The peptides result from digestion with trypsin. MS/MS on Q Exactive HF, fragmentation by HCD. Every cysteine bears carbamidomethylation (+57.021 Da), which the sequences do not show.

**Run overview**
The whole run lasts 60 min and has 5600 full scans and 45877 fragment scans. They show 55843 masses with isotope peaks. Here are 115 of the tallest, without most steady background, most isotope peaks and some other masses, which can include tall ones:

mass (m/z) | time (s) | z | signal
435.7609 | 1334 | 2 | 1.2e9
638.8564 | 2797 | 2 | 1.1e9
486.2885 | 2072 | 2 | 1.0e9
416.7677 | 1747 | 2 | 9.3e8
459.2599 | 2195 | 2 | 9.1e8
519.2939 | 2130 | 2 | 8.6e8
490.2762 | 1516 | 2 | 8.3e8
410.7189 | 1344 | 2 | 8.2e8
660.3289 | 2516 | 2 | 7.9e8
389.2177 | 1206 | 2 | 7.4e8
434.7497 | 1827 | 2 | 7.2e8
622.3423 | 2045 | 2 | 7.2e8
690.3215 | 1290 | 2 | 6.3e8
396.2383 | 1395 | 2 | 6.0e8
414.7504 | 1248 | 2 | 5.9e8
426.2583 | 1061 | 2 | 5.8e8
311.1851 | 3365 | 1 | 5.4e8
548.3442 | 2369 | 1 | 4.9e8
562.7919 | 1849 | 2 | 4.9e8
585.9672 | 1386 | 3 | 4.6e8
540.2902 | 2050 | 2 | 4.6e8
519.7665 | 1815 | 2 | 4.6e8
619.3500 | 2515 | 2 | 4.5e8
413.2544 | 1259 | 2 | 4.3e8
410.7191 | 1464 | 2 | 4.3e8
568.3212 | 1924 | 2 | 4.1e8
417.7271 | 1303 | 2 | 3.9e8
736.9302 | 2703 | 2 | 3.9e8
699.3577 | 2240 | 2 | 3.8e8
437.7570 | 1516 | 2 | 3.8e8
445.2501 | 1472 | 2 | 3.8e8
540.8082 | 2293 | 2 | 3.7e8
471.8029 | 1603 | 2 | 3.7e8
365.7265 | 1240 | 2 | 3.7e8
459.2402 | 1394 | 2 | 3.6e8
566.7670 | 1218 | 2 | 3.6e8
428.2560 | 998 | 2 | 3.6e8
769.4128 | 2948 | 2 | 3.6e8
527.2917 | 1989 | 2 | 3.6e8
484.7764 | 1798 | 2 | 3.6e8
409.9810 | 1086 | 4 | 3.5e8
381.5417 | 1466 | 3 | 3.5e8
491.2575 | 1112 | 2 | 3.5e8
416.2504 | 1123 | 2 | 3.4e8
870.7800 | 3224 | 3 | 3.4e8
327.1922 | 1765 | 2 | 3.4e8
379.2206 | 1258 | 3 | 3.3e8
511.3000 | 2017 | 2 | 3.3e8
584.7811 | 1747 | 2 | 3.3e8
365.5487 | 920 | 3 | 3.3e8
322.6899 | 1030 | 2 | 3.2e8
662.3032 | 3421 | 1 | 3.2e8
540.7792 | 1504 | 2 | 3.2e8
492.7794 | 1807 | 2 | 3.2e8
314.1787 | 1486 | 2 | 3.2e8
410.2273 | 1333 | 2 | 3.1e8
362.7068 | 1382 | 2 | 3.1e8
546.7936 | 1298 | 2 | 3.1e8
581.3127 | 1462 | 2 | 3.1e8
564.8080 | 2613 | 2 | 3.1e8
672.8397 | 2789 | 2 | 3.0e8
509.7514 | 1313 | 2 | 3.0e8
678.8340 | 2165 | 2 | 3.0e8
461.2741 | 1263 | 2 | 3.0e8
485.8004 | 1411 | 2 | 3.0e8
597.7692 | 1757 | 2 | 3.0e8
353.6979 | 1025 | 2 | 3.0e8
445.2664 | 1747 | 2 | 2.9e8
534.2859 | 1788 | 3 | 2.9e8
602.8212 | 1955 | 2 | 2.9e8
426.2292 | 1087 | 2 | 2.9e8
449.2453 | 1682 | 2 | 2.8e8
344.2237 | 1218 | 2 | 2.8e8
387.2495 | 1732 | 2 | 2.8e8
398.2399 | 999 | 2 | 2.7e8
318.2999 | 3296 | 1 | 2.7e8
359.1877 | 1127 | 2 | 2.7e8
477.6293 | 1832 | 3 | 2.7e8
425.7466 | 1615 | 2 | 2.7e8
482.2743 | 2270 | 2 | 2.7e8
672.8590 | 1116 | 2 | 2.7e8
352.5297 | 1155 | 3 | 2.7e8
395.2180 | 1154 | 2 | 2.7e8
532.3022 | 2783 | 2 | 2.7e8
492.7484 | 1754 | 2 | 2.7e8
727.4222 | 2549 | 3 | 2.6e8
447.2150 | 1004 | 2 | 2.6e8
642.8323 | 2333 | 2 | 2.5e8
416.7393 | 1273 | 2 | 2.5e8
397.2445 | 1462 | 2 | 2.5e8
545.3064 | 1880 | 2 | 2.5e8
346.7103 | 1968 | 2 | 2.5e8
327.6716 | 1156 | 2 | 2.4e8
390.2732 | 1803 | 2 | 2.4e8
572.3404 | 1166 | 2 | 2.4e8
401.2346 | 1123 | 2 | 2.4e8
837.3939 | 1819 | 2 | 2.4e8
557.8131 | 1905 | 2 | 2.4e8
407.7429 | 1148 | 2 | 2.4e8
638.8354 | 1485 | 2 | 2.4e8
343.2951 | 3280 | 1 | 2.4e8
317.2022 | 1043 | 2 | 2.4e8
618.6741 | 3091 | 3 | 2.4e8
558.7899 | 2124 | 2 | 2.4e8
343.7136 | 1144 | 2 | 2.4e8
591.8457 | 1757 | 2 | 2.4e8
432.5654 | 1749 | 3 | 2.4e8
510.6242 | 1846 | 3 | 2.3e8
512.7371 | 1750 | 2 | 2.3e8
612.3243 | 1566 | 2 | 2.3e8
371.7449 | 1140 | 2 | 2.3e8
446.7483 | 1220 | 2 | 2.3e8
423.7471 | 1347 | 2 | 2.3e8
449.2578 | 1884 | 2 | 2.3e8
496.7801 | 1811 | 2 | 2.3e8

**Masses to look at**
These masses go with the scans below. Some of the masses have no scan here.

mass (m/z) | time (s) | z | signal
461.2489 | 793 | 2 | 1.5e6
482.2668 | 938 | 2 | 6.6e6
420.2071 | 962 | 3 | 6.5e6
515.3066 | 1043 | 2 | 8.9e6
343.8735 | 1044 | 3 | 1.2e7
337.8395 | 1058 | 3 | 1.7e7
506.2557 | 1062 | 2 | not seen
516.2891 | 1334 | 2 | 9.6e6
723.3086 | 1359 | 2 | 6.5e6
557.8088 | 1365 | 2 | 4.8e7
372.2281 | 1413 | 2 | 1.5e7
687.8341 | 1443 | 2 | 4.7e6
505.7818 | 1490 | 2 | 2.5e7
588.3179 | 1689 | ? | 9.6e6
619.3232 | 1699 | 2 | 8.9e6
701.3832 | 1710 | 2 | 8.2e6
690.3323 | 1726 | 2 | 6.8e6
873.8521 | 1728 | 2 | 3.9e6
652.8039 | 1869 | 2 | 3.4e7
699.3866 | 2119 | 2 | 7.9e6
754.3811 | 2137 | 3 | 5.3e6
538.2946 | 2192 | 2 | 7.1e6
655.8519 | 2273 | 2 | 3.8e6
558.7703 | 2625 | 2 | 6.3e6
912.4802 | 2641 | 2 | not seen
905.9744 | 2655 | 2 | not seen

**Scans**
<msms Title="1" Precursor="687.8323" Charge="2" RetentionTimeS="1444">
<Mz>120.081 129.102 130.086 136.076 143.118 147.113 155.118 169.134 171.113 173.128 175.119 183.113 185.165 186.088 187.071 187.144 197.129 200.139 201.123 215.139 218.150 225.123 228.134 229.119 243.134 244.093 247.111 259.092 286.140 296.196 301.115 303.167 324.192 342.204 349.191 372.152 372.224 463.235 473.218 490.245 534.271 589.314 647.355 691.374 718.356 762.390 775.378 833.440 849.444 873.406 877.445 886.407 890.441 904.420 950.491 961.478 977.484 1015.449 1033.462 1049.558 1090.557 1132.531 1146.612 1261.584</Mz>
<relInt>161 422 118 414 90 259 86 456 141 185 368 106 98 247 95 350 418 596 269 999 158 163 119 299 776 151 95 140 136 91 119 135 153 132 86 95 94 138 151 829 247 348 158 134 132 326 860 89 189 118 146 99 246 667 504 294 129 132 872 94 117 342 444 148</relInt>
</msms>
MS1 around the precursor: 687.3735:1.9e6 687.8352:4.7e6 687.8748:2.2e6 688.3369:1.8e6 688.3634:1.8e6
Shortlist:
  ELVEEGEVPMSR (confidence 99%)
Explained peaks: {"y1": 175.119, "y4": 490.245, "y5": 589.314, "y6": 718.356, "y7": 775.378, "y8": 904.420, "y9": 1033.462, "y10": 1132.531, "b2": 243.134, "b3": 342.204, "y4-NH3": 473.218, "y8-H2O": 886.407, "y9-H2O": 1015.449, "b2-H2O": 225.123, "b3-H2O": 324.192, "a2": 215.139, "int(VP-CO)": 169.134, "int(EG)": 187.071, "int(VP)": 197.129, "int(VE-CO)": 201.123, "int(VE)": 229.119, "int(EE)": 259.092, "int(GEV)": 286.140}

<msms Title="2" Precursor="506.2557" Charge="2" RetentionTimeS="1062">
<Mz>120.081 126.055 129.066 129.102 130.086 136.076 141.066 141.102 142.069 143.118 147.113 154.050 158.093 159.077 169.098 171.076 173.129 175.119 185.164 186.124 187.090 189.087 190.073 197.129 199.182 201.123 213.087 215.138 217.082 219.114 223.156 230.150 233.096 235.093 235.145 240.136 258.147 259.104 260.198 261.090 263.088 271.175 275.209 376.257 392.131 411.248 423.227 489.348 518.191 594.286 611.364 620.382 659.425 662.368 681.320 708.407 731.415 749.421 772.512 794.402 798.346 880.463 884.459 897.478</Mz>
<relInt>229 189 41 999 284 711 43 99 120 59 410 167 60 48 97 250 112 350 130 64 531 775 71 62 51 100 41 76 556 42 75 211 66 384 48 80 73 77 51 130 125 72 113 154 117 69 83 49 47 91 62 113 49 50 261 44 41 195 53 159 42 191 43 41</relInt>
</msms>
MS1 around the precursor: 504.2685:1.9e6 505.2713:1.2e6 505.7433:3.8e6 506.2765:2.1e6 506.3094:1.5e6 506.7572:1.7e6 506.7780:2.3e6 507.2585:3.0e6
Shortlist:
  MMEMITKK (confidence 99%)
Explained peaks: {"y1": 147.113, "y2": 275.209, "y3": 376.257, "y5": 620.382, "y6": 749.421, "y7": 880.463, "b2": 263.088, "b3": 392.131, "y1-H2O": 129.102, "y1-NH3": 130.086, "y6-H2O": 731.415, "a2": 235.093}
Likely co-fragmented peptide: SELSGNFEK/2 at m/z 505.74, with b2 217.082, y3 423.227, y5 594.286, y6 681.320, y7 794.402

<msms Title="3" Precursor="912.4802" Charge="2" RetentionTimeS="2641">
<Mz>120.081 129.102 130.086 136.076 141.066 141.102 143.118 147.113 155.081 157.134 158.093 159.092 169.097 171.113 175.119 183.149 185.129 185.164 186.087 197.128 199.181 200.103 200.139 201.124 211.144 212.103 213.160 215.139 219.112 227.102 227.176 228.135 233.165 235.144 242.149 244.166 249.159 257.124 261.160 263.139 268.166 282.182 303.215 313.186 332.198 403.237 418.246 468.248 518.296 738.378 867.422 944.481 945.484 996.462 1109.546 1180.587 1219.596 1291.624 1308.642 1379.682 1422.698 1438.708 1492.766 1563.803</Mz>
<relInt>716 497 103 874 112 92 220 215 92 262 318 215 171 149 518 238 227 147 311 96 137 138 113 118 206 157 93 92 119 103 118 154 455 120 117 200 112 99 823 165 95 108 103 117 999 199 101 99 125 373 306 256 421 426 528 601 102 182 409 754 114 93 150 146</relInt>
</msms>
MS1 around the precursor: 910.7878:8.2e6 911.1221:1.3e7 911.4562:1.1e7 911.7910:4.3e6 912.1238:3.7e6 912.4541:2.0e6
Shortlist:
  IFAIAQALEEGYSIE(+14.02)R (confidence 85%)
  anything else (confidence 15%)
Explained peaks: {"y1": 175.119, "y4": 518.296, "y6": 738.378, "y7": 867.422, "y8": 996.462, "y9": 1109.546, "y10": 1180.587, "y11": 1308.642, "y12": 1379.682, "y13": 1492.766, "y14": 1563.803, "b2": 261.160, "b3": 332.198, "y1-NH3": 158.093, "y11-NH3": 1291.624, "a2": 233.165, "int(AI-CO)": 157.134, "int(AI)": 185.129, "int(AQ)": 200.103, "int(SI)": 201.124, "int(FA)": 219.112, "int(IAQ)": 313.186, "int(FAIA)": 403.237, "imm. F": 120.081, "imm. Y": 136.076}

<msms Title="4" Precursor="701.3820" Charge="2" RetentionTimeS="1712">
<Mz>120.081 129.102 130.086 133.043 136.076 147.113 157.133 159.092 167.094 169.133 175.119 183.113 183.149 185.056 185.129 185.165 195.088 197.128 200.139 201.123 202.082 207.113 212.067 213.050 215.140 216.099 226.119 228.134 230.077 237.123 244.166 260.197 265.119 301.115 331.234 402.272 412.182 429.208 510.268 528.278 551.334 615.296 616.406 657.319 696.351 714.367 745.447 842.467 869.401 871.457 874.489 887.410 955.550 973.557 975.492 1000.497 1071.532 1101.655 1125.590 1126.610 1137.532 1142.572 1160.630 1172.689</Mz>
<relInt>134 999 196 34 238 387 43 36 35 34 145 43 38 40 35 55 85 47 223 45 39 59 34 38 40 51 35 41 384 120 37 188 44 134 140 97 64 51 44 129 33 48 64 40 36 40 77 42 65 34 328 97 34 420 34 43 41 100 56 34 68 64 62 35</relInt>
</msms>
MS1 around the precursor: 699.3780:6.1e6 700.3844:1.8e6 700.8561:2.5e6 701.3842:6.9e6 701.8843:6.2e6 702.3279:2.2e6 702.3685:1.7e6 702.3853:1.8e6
Shortlist:
  SQEALQETIAALK (confidence 99%)
Explained peaks: {"y1": 147.113, "y2": 260.197, "y3": 331.234, "y4": 402.272, "y6": 616.406, "y7": 745.447, "b2": 216.099, "b6": 657.319, "b8": 887.410, "b9": 1000.497, "b10": 1071.532, "b11": 1142.572, "y1-H2O": 129.102, "y1-NH3": 130.086, "b8-H2O": 869.401}

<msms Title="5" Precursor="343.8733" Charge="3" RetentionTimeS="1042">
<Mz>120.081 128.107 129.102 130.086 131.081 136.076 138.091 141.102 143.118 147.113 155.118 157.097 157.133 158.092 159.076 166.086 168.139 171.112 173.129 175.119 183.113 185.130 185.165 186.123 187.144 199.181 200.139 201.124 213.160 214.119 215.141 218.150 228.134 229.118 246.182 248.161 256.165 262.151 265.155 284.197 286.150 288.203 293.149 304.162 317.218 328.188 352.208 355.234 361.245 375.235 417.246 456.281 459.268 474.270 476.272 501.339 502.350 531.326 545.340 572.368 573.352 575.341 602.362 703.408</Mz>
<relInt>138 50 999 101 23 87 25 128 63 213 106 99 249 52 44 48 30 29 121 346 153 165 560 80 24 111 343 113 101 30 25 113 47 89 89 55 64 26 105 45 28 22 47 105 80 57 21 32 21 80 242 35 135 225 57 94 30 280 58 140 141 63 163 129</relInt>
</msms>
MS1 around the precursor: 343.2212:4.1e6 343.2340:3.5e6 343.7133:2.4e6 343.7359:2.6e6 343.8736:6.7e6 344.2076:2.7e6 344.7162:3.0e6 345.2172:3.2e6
Shortlist:
  NLVTGKIER (confidence 50%)
  NLVTGKLER (confidence 50%)
Explained peaks for the first candidate: {"y1": 175.119, "y2": 304.162, "y3": 417.246, "y4": 545.340, "y5": 602.362, "y6": 703.408, "y6++": 352.208, "b2": 228.134, "y1-NH3": 158.092, "y2-H2O": 286.150, "a2": 200.139}

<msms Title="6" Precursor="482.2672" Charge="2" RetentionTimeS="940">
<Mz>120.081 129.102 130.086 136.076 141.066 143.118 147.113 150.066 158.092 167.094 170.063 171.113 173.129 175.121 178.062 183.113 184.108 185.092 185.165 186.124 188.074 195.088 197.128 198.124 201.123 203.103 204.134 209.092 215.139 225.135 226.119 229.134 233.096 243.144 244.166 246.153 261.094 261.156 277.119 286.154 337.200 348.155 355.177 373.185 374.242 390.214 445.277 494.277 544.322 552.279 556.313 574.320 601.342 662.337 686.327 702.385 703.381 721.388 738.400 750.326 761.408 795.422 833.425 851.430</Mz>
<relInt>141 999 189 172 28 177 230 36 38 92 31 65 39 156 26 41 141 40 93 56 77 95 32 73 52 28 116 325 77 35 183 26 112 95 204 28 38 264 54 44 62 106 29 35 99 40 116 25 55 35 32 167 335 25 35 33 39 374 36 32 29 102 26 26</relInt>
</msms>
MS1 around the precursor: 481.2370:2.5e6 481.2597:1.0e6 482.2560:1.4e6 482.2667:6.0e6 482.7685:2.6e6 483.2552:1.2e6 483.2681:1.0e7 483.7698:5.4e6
Shortlist:
  NKFEALGGK (confidence 99%)
Explained peaks: {"y1": 147.113, "y2": 204.134, "y3": 261.156, "y4": 374.242, "y5": 445.277, "y6": 574.320, "y7": 721.388, "b2": 243.144, "b3": 390.214, "b6": 703.381, "y1-H2O": 129.102, "y1-NH3": 130.086, "y2-H2O": 186.124, "y6-H2O": 556.313, "b2-H2O": 225.135, "b2-NH3": 226.119, "b3-NH3": 373.185, "int(FEA)": 348.155, "imm. F": 120.081}

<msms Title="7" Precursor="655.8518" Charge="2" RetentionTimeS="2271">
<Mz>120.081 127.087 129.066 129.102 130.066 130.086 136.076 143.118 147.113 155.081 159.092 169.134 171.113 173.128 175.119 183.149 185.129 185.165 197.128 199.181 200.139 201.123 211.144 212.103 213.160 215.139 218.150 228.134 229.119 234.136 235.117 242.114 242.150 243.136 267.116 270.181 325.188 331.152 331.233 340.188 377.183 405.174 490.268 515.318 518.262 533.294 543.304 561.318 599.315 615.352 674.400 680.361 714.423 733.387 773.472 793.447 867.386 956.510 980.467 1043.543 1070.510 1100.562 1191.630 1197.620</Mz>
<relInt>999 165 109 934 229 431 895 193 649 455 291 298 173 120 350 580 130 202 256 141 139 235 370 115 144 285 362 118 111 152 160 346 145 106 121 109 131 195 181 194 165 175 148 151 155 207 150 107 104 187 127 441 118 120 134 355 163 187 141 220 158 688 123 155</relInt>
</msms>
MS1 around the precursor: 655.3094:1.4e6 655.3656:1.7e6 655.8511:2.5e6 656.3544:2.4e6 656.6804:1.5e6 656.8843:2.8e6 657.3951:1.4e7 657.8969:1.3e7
Shortlist:
  LPGSYLFSDIAK (confidence 99%)
Explained peaks: {"y1": 147.113, "y2": 218.150, "y3": 331.233, "y5": 533.294, "y6": 680.361, "y7": 793.447, "y8": 956.510, "y9": 1043.543, "y10": 1100.562, "y11": 1197.620, "y11++": 599.315, "b2": 211.144, "b5": 518.262, "b9": 980.467, "y1-H2O": 129.102, "y1-NH3": 130.086, "y2-H2O": 200.139, "y2-NH3": 201.123, "a2": 183.149, "a5": 490.268, "int(PG-CO)": 127.087, "int(PG)": 155.081, "int(IA)": 185.129, "int(DI)": 229.119, "int(PGS)": 242.114, "int(PGSY)": 405.174, "imm. F": 120.081, "imm. Y": 136.076}

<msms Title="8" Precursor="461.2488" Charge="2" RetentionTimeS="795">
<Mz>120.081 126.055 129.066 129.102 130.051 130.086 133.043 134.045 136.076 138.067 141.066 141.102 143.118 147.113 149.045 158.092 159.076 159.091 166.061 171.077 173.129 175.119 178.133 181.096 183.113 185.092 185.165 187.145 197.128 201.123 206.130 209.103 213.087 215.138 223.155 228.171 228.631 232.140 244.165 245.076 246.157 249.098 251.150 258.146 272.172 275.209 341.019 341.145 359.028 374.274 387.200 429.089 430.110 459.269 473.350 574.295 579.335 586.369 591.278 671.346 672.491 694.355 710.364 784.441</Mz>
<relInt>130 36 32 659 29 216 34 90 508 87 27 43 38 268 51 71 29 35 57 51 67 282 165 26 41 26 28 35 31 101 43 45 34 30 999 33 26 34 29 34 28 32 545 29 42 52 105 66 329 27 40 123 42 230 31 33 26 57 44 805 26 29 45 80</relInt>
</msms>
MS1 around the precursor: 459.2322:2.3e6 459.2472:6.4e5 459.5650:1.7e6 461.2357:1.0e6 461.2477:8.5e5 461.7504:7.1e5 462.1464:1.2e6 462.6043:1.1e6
Shortlist:
  HLPDQVGR (confidence 99%)
Explained peaks: {"y1": 175.119, "y2": 232.140, "y4": 459.269, "y5": 574.295, "y6": 671.346, "b2": 251.150, "y1-NH3": 158.092, "a2": 223.155, "int(PD-CO)": 185.092, "int(PD)": 213.087, "int(PDQ)": 341.145}

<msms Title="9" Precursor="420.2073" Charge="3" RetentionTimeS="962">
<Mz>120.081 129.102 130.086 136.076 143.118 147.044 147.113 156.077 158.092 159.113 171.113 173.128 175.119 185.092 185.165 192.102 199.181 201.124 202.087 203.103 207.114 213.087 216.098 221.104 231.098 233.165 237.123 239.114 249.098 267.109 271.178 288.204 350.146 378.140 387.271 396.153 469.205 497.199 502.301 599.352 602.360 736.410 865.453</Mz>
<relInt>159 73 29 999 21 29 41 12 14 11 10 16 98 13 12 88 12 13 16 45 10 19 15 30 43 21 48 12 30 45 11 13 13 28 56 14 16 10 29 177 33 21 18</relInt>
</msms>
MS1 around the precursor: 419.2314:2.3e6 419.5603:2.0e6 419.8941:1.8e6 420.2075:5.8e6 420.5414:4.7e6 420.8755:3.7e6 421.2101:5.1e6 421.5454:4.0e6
Shortlist:
  YTEEHPDVIR (confidence 99%)
Explained peaks: {"y1": 175.119, "y2": 288.204, "y3": 387.271, "y4": 502.301, "y5": 599.352, "y6": 736.410, "y7": 865.453, "y1-NH3": 158.092, "y2-NH3": 271.178, "a2": 237.123, "int(PD-CO)": 185.092, "int(TE-CO)": 203.103, "int(PD)": 213.087, "int(TE)": 231.098, "int(EH-CO)": 239.114, "int(EH-H2O)": 249.098, "int(EH)": 267.109, "int(HPD)": 350.146, "int(EEH-H2O)": 378.140, "int(EEH)": 396.153, "int(TEEH)": 497.199, "imm. Y": 136.076}

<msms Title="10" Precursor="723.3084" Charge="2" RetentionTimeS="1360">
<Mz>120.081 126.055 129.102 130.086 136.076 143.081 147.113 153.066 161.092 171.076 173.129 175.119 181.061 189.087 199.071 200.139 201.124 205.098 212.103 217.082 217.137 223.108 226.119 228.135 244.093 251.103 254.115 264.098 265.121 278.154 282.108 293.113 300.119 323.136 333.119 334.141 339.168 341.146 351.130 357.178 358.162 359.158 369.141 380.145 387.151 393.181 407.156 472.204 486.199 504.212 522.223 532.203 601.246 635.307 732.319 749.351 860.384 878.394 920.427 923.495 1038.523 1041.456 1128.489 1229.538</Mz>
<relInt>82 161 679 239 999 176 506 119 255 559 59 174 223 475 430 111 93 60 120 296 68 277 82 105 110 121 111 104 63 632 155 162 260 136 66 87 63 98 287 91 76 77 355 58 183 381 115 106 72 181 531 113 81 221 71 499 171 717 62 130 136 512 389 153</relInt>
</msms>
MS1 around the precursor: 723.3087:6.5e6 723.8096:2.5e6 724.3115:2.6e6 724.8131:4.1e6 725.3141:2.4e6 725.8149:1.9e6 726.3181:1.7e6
Shortlist:
  ESTSYENIEDMK (confidence 99%)
Explained peaks: {"y1": 147.113, "y2": 278.154, "y3": 393.181, "y4": 522.223, "y5": 635.307, "y6": 749.351, "y7": 878.394, "y8": 1041.456, "y9": 1128.489, "y10": 1229.538, "b2": 217.082, "y1-H2O": 129.102, "y1-NH3": 130.086, "y4-H2O": 504.212, "y6-NH3": 732.319, "y7-H2O": 860.384, "b2-H2O": 199.071, "b3-H2O": 300.119, "b4-H2O": 387.151, "a2": 189.087, "int(NI-CO)": 200.139, "int(SY-CO)": 223.108, "int(NI)": 228.135, "int(EN)": 244.093, "int(SY)": 251.103, "int(YE-CO)": 265.121, "int(YE)": 293.113, "int(ENI-H2O)": 339.168, "int(ENI)": 357.178, "int(IED)": 358.162, "int(SYE)": 380.145, "int(YEN)": 407.156, "int(NIED)": 472.204, "imm. Y": 136.076}

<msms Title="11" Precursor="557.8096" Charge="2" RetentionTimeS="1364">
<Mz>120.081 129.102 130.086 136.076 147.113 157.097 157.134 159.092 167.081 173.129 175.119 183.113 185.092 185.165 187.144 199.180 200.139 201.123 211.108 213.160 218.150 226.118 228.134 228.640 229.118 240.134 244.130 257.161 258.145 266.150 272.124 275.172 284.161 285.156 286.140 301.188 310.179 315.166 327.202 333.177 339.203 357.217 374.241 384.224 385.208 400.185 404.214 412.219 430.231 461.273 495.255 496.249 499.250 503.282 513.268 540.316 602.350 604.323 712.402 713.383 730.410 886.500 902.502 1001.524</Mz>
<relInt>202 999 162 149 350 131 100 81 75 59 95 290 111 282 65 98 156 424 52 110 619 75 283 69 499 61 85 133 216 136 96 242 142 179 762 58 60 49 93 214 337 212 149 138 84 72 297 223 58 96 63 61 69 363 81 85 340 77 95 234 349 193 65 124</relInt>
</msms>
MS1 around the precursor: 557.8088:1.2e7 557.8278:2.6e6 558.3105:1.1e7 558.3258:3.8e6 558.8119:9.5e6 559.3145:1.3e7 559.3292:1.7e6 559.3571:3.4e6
Shortlist:
  LDGVQVVADAK (confidence 99%)
Explained peaks: {"y1": 147.113, "y2": 218.150, "y3": 333.177, "y4": 404.214, "y5": 503.282, "y6": 602.350, "y7": 730.410, "y9": 886.500, "y10": 1001.524, "b2": 229.118, "b3": 286.140, "b4": 385.208, "b5": 513.268, "y1-H2O": 129.102, "y1-NH3": 130.086, "y2-H2O": 200.139, "y3-H2O": 315.166, "y7-H2O": 712.402, "y7-NH3": 713.383, "b2-H2O": 211.108, "b5-H2O": 495.255, "a2": 201.123, "a3": 258.145, "int(GV)": 157.097, "int(VQ)": 228.134, "int(DGV)": 272.124, "int(GVQ)": 285.156, "int(VQV)": 327.202, "int(GVQV)": 384.224, "int(DGVQ)": 400.185}

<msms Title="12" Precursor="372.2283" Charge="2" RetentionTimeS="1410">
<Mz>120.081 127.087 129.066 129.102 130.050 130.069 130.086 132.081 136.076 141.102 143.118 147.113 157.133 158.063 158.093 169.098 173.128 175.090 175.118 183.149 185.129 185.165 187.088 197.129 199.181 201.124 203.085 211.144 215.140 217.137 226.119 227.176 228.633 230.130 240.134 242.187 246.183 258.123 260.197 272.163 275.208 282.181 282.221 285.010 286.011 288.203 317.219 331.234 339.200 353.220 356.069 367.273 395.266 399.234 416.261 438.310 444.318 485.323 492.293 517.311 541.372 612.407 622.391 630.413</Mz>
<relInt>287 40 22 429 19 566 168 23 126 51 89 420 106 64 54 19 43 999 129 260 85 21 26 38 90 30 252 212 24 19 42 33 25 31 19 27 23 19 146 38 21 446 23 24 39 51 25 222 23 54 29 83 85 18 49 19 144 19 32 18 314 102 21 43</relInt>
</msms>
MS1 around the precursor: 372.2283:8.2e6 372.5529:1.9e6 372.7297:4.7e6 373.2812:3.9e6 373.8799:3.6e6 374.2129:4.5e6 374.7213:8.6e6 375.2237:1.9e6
Shortlist: unknown

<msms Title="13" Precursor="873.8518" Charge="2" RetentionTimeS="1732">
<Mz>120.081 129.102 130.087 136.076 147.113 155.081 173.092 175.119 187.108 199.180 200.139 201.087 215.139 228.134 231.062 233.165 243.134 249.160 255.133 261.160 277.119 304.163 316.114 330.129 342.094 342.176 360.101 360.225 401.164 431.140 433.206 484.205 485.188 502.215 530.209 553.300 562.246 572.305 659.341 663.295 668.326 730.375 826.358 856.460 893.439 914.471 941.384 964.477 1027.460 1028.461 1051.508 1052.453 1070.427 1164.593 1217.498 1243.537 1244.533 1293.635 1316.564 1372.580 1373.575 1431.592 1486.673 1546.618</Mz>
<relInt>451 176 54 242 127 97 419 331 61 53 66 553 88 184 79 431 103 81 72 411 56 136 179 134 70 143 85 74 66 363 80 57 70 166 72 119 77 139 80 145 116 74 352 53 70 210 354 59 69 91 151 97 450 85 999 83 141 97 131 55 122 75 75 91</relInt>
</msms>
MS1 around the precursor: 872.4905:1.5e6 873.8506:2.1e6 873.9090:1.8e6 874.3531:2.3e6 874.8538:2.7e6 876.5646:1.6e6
Shortlist:
  AEDDVFEDYTEEER (confidence 99%)
Explained peaks: {"y1": 175.119, "y2": 304.163, "y3": 433.206, "y4": 562.246, "y5": 663.295, "y6": 826.358, "y7": 941.384, "y8": 1070.427, "y9": 1217.498, "y10": 1316.564, "y11": 1431.592, "y12": 1546.618, "b2": 201.087, "b3": 316.114, "b4": 431.140, "b5": 530.209, "a2": 173.092, "a5": 502.215, "int(DD)": 231.062, "int(FE)": 277.119, "int(DDV)": 330.129, "int(EDD-H2O)": 342.094, "int(EDD)": 360.101, "imm. F": 120.081, "imm. Y": 136.076}

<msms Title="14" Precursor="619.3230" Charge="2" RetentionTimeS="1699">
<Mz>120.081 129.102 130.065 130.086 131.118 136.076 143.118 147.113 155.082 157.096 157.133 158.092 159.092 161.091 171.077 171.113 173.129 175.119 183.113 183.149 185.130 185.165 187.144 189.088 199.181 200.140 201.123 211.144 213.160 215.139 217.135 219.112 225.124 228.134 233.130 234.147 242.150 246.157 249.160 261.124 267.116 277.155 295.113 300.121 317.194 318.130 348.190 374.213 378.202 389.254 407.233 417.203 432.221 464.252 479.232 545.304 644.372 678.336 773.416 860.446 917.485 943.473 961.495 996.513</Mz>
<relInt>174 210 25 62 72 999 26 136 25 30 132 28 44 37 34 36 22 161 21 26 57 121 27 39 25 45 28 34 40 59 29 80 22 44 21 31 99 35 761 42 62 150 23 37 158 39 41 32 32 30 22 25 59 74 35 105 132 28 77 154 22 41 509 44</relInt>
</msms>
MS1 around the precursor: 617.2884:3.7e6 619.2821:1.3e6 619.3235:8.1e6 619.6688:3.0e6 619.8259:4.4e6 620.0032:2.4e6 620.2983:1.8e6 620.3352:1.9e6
Shortlist:
  YITSEVLDAAR (confidence 99%)
Explained peaks: {"y1": 175.119, "y2": 246.157, "y3": 317.194, "y4": 432.221, "y5": 545.304, "y6": 644.372, "y7": 773.416, "y8": 860.446, "y9": 961.495, "b2": 277.155, "b3": 378.202, "y1-NH3": 158.092, "a2": 249.160, "int(TS-CO)": 161.091, "int(TS-H2O)": 171.077, "int(VL-CO)": 185.165, "int(IT-CO)": 187.144, "int(TS)": 189.088, "int(VL)": 213.160, "int(IT)": 215.139, "int(TSE-H2O)": 300.121, "int(TSE)": 318.130, "imm. Y": 136.076}

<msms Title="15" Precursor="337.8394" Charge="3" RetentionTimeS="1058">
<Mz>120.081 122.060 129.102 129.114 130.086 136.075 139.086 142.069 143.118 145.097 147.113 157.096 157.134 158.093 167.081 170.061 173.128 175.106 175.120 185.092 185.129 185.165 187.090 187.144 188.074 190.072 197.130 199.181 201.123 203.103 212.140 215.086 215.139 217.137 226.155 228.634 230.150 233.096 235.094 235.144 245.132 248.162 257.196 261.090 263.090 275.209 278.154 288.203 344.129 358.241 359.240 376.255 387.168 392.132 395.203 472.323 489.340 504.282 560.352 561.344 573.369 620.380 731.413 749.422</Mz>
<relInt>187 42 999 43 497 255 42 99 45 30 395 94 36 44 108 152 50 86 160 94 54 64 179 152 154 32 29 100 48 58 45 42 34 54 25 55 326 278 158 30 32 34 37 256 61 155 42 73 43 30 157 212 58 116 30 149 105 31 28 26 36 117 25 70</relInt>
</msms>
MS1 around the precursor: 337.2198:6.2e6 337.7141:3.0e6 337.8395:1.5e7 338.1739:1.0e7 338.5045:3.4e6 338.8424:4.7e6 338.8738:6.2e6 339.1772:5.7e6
The same neutral mass as scan 2, in a different charge state and at about the same time. Shared peaks include scan 2's b2, b3, y1, y2, y3, y5 and y6.
Shortlist:
  MMEMITKK (confidence 99%)
Explained peaks: {"y1": 147.113, "y2": 275.209, "y3": 376.255, "y4": 489.340, "y5": 620.380, "y6": 749.422, "b2": 263.090, "b3": 392.132, "y1-H2O": 129.102, "y1-NH3": 130.086, "y2-H2O": 257.196, "y3-H2O": 358.241, "y6-H2O": 731.413, "a2": 235.094}

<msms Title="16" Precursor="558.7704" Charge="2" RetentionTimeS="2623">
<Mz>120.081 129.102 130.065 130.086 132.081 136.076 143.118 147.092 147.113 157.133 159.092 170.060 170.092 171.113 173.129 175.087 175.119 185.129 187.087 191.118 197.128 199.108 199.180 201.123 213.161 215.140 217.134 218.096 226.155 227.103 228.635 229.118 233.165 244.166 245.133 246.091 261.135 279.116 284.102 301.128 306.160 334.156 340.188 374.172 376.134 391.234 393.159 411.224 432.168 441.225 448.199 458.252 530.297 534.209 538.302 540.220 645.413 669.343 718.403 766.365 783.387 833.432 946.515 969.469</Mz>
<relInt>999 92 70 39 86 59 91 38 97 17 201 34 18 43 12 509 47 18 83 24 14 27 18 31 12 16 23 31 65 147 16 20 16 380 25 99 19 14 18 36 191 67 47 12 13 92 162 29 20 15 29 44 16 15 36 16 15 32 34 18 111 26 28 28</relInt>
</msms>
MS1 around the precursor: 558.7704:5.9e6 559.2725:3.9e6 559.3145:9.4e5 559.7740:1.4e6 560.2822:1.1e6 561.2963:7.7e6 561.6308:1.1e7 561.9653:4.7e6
Shortlist:
  FWNMFFPK (confidence 99%)
Explained peaks: {"y1": 147.113, "y2": 244.166, "y3": 391.234, "y4": 538.302, "y5": 669.343, "y6": 783.387, "y7": 969.469, "b2": 334.156, "b3": 448.199, "y1-H2O": 129.102, "y1-NH3": 130.086, "y2-H2O": 226.155, "y6-NH3": 766.365, "a2": 306.160, "int(NM-CO)": 218.096, "int(NM)": 246.091, "int(MF)": 279.116, "int(WN)": 301.128, "int(NMF)": 393.159, "int(WNM)": 432.168, "imm. F": 120.081, "imm. W": 159.092}

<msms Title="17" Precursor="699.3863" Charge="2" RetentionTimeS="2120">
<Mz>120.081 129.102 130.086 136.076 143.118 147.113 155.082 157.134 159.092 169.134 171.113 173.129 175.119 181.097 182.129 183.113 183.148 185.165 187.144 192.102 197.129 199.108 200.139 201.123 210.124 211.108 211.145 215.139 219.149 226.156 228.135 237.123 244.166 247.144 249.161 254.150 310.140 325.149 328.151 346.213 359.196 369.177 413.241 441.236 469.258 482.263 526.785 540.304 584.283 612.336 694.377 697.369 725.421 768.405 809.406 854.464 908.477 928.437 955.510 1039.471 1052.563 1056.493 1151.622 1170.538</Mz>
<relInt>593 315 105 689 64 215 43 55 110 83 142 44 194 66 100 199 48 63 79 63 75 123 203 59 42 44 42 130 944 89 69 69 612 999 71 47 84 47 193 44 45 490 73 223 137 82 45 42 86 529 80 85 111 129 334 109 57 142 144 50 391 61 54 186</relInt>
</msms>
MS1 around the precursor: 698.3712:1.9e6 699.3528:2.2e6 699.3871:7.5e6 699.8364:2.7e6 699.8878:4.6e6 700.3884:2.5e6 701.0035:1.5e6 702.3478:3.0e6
Shortlist:
  FVVPTELPGVDPK (confidence 99%)
Explained peaks: {"y1": 147.113, "y2": 244.166, "y3": 359.196, "y6": 612.336, "y7": 725.421, "y8": 854.464, "y9": 955.510, "y10": 1052.563, "y10++": 526.785, "y11": 1151.622, "b2": 247.144, "b3": 346.213, "y1-H2O": 129.102, "y1-NH3": 130.086, "y2-H2O": 226.156, "y4-NH3": 441.236, "y9-H2O++": 469.258, "a2": 219.149, "int(PG)": 155.082, "int(VP-CO)": 169.134, "int(PT-CO)": 171.113, "int(PT-H2O)": 181.097, "int(LP-CO)": 183.148, "int(VP)": 197.129, "int(PT)": 199.108, "int(LP)": 211.145, "int(PGV)": 254.150, "int(PTE-H2O)": 310.140, "int(PTE)": 328.151, "int(PGVD)": 369.177, "imm. F": 120.081}

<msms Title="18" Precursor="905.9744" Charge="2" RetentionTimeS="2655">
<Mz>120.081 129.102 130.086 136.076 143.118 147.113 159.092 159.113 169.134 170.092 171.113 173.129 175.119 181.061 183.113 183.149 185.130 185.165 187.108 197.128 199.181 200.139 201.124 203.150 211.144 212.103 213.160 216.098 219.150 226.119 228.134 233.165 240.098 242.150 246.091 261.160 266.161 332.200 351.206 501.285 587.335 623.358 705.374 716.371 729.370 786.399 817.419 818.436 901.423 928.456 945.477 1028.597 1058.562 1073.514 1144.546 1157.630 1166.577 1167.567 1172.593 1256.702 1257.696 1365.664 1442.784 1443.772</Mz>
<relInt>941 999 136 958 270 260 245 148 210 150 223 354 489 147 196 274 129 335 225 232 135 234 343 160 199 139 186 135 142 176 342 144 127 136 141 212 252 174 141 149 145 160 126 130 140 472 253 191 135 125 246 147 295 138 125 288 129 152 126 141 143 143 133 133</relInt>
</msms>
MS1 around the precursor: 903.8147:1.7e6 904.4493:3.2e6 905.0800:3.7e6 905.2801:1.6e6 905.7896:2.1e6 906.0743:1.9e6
Shortlist:
  IFAIAQALEEGYSIER via the M+1 peak (confidence 30%)
  anything else (confidence 70%)
Explained peaks: {"y1": 175.119, "y10": 1166.577, "y12": 1365.664, "b2": 261.160, "b3": 332.200, "a2": 233.165, "imm. F": 120.081, "imm. Y": 136.076}

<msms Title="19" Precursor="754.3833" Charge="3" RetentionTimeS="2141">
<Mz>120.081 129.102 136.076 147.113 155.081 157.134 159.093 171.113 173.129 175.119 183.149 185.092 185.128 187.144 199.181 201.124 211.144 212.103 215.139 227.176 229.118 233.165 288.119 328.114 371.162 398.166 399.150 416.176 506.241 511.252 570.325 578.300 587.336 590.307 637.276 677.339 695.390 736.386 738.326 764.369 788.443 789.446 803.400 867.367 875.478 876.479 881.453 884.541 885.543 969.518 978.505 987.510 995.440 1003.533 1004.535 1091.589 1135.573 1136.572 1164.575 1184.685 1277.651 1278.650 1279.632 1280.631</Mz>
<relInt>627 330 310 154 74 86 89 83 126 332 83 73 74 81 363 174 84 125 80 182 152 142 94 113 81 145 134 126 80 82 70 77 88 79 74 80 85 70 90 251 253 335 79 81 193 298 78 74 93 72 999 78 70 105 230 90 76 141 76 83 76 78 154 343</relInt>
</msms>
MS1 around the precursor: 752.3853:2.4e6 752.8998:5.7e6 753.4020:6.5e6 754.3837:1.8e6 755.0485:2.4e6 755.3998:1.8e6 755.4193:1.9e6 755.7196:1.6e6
Shortlist:
  VEIEVEGNKVTDAISSGTAWR (confidence 90%)
Explained peaks: {"y1": 175.119, "y5": 590.307, "y6": 677.339, "y7": 764.369, "y11": 1164.575, "b2": 229.118, "a2": 201.124, "imm. W": 159.093}

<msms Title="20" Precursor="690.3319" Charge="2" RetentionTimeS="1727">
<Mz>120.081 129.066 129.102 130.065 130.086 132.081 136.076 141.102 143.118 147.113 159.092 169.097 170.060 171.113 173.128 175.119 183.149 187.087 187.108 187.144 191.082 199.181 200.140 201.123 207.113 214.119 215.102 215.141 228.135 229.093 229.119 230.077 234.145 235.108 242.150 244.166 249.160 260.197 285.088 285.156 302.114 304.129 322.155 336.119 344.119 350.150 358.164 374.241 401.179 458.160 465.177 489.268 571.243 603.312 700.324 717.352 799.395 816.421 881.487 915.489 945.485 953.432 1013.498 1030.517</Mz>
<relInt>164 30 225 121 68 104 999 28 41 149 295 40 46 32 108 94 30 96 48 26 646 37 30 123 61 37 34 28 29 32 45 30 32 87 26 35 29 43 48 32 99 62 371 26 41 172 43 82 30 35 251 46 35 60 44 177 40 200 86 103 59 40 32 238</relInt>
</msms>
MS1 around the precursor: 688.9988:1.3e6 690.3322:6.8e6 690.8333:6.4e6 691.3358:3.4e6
Shortlist:
  YWDVVNNDNLK (confidence 99%)
Explained peaks: {"y1": 147.113, "y2": 260.197, "y3": 374.241, "y4": 489.268, "y5": 603.312, "y6": 717.352, "y7": 816.421, "y8": 915.489, "y9": 1030.517, "b2": 350.150, "b3": 465.177, "y1-H2O": 129.102, "y1-NH3": 130.086, "y6-NH3": 700.324, "y7-NH3": 799.395, "y9-NH3": 1013.498, "a2": 322.155, "int(DV-CO)": 187.108, "int(NL-CO)": 200.140, "int(VN)": 214.119, "int(DV)": 215.102, "int(NL)": 228.135, "int(NN)": 229.093, "int(ND)": 230.077, "int(WD)": 302.114, "int(NND)": 344.119, "int(WDV)": 401.179, "int(NNDN)": 458.160, "imm. Y": 136.076, "imm. W": 159.092}

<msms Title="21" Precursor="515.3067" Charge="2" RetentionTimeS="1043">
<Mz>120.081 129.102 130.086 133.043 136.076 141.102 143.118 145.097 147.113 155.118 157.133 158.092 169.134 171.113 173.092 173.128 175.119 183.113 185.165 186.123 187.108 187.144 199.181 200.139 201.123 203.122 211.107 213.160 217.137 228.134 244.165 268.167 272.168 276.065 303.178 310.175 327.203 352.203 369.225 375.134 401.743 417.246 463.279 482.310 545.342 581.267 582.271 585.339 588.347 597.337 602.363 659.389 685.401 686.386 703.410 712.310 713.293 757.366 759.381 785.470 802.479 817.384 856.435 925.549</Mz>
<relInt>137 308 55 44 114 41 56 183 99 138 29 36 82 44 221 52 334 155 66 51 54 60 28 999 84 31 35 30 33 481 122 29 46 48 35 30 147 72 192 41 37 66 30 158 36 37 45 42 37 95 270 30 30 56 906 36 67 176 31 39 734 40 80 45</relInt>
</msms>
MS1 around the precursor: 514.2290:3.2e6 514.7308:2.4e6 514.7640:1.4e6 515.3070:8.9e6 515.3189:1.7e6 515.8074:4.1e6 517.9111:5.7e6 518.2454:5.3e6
Shortlist:
  NLVTGKIER (confidence 50%)
  NLVTGKLER (confidence 50%)
Explained peaks for the first candidate: {"y1": 175.119, "y3": 417.246, "y4": 545.342, "y5": 602.363, "y6": 703.410, "y7": 802.479, "y7++": 401.743, "b2": 228.134, "b3": 327.203, "y1-NH3": 158.092, "y5-NH3": 585.339, "y6-H2O": 685.401, "y6-NH3": 686.386, "b2-NH3": 211.107, "b3-NH3": 310.175, "a2": 200.139, "int(VT-CO)": 173.128, "int(VT-H2O)": 183.113, "int(LV-CO)": 185.165, "int(GK)": 186.123, "int(VT)": 201.123, "int(LV)": 213.160}
Likely co-fragmented peptide: TAVCDIPPR/2 at m/z 514.76, with b2 173.092, y3 369.225, y4 482.310, y5 597.337, y6 757.366, y7 856.435

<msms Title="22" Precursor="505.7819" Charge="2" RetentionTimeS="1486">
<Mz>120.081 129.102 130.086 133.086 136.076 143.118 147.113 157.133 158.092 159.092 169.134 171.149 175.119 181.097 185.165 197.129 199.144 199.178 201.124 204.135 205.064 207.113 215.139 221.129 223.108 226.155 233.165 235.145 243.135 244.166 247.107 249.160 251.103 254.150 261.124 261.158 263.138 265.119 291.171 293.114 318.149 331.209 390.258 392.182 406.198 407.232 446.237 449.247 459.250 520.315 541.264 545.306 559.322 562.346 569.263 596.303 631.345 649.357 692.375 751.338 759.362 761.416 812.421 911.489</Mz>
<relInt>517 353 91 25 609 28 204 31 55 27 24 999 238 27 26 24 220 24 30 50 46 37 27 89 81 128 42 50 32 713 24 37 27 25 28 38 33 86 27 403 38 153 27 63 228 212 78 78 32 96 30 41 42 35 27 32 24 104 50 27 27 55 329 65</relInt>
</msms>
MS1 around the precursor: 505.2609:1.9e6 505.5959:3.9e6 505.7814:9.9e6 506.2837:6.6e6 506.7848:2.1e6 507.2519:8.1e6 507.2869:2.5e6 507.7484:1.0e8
Shortlist:
  VVYEIYPK (confidence 99%)
Explained peaks: {"y1": 147.113, "y2": 244.166, "y3": 407.232, "y4": 520.315, "y5": 649.357, "y6": 812.421, "y7": 911.489, "b2": 199.144, "y1-H2O": 129.102, "y1-NH3": 130.086, "y2-H2O": 226.155, "y5-H2O": 631.345, "a2": 171.149, "int(EI-CO)": 215.139, "int(VY-CO)": 235.145, "int(EI)": 243.135, "int(YP)": 261.124, "int(VY)": 263.138, "int(YE-CO)": 265.119, "int(YE)": 293.114, "int(VYE)": 392.182, "int(YEI)": 406.198, "int(YEIY)": 569.263, "imm. Y": 136.076}

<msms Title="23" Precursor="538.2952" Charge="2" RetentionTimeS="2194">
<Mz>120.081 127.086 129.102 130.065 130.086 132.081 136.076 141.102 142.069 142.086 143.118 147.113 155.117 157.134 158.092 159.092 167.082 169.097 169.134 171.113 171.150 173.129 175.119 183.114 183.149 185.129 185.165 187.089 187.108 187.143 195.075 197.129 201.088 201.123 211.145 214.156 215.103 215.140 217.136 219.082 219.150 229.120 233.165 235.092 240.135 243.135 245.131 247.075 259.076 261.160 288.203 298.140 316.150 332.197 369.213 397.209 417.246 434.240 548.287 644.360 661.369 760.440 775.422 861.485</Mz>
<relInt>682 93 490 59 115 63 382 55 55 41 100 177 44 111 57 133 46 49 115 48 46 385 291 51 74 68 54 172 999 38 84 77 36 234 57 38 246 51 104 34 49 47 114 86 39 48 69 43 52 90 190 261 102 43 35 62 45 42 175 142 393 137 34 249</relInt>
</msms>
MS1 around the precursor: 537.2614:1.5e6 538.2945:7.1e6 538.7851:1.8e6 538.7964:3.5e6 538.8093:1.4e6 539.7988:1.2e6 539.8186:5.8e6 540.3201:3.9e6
Shortlist:
  DVTVLMELR (confidence 99%)
Explained peaks: {"y1": 175.119, "y2": 288.203, "y3": 417.246, "y4": 548.287, "y5": 661.369, "y6": 760.440, "y7": 861.485, "b2": 215.103, "b3": 316.150, "y1-NH3": 158.092, "b3-H2O": 298.140, "b4-H2O": 397.209, "a2": 187.108}

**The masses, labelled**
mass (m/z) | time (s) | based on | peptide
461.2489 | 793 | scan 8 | HLPDQVGR
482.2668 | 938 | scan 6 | NKFEALGGK
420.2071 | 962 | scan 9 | YTEEHPDVIR
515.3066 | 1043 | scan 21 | NLVTGKIER (I or L uncertain)
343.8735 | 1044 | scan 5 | NLVTGKIER (I or L uncertain)
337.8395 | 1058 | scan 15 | MMEMITKK
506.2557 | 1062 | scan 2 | MMEMITKK
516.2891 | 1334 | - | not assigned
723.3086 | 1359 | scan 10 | ESTSYENIEDMK
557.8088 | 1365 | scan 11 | LDGVQVVADAK
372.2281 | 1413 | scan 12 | not assigned
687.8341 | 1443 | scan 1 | ELVEEGEVPMSR
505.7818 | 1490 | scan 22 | VVYEIYPK
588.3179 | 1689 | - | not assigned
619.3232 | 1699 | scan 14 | YITSEVLDAAR
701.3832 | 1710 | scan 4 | SQEALQETIAALK
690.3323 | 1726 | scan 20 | YWDVVNNDNLK
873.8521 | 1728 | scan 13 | AEDDVFEDYTEEER
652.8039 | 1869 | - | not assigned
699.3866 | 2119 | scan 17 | FVVPTELPGVDPK
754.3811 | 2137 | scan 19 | VEIEVEGNKVTDAISSGTAWR
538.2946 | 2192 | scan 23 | DVTVLMELR
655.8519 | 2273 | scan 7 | LPGSYLFSDIAK
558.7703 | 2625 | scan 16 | FWNMFFPK
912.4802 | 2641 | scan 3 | IFAIAQALEEGYSIE(+14.02)R
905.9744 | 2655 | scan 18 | IFAIAQALEEGYSIER via the M+1 peak (only a guess)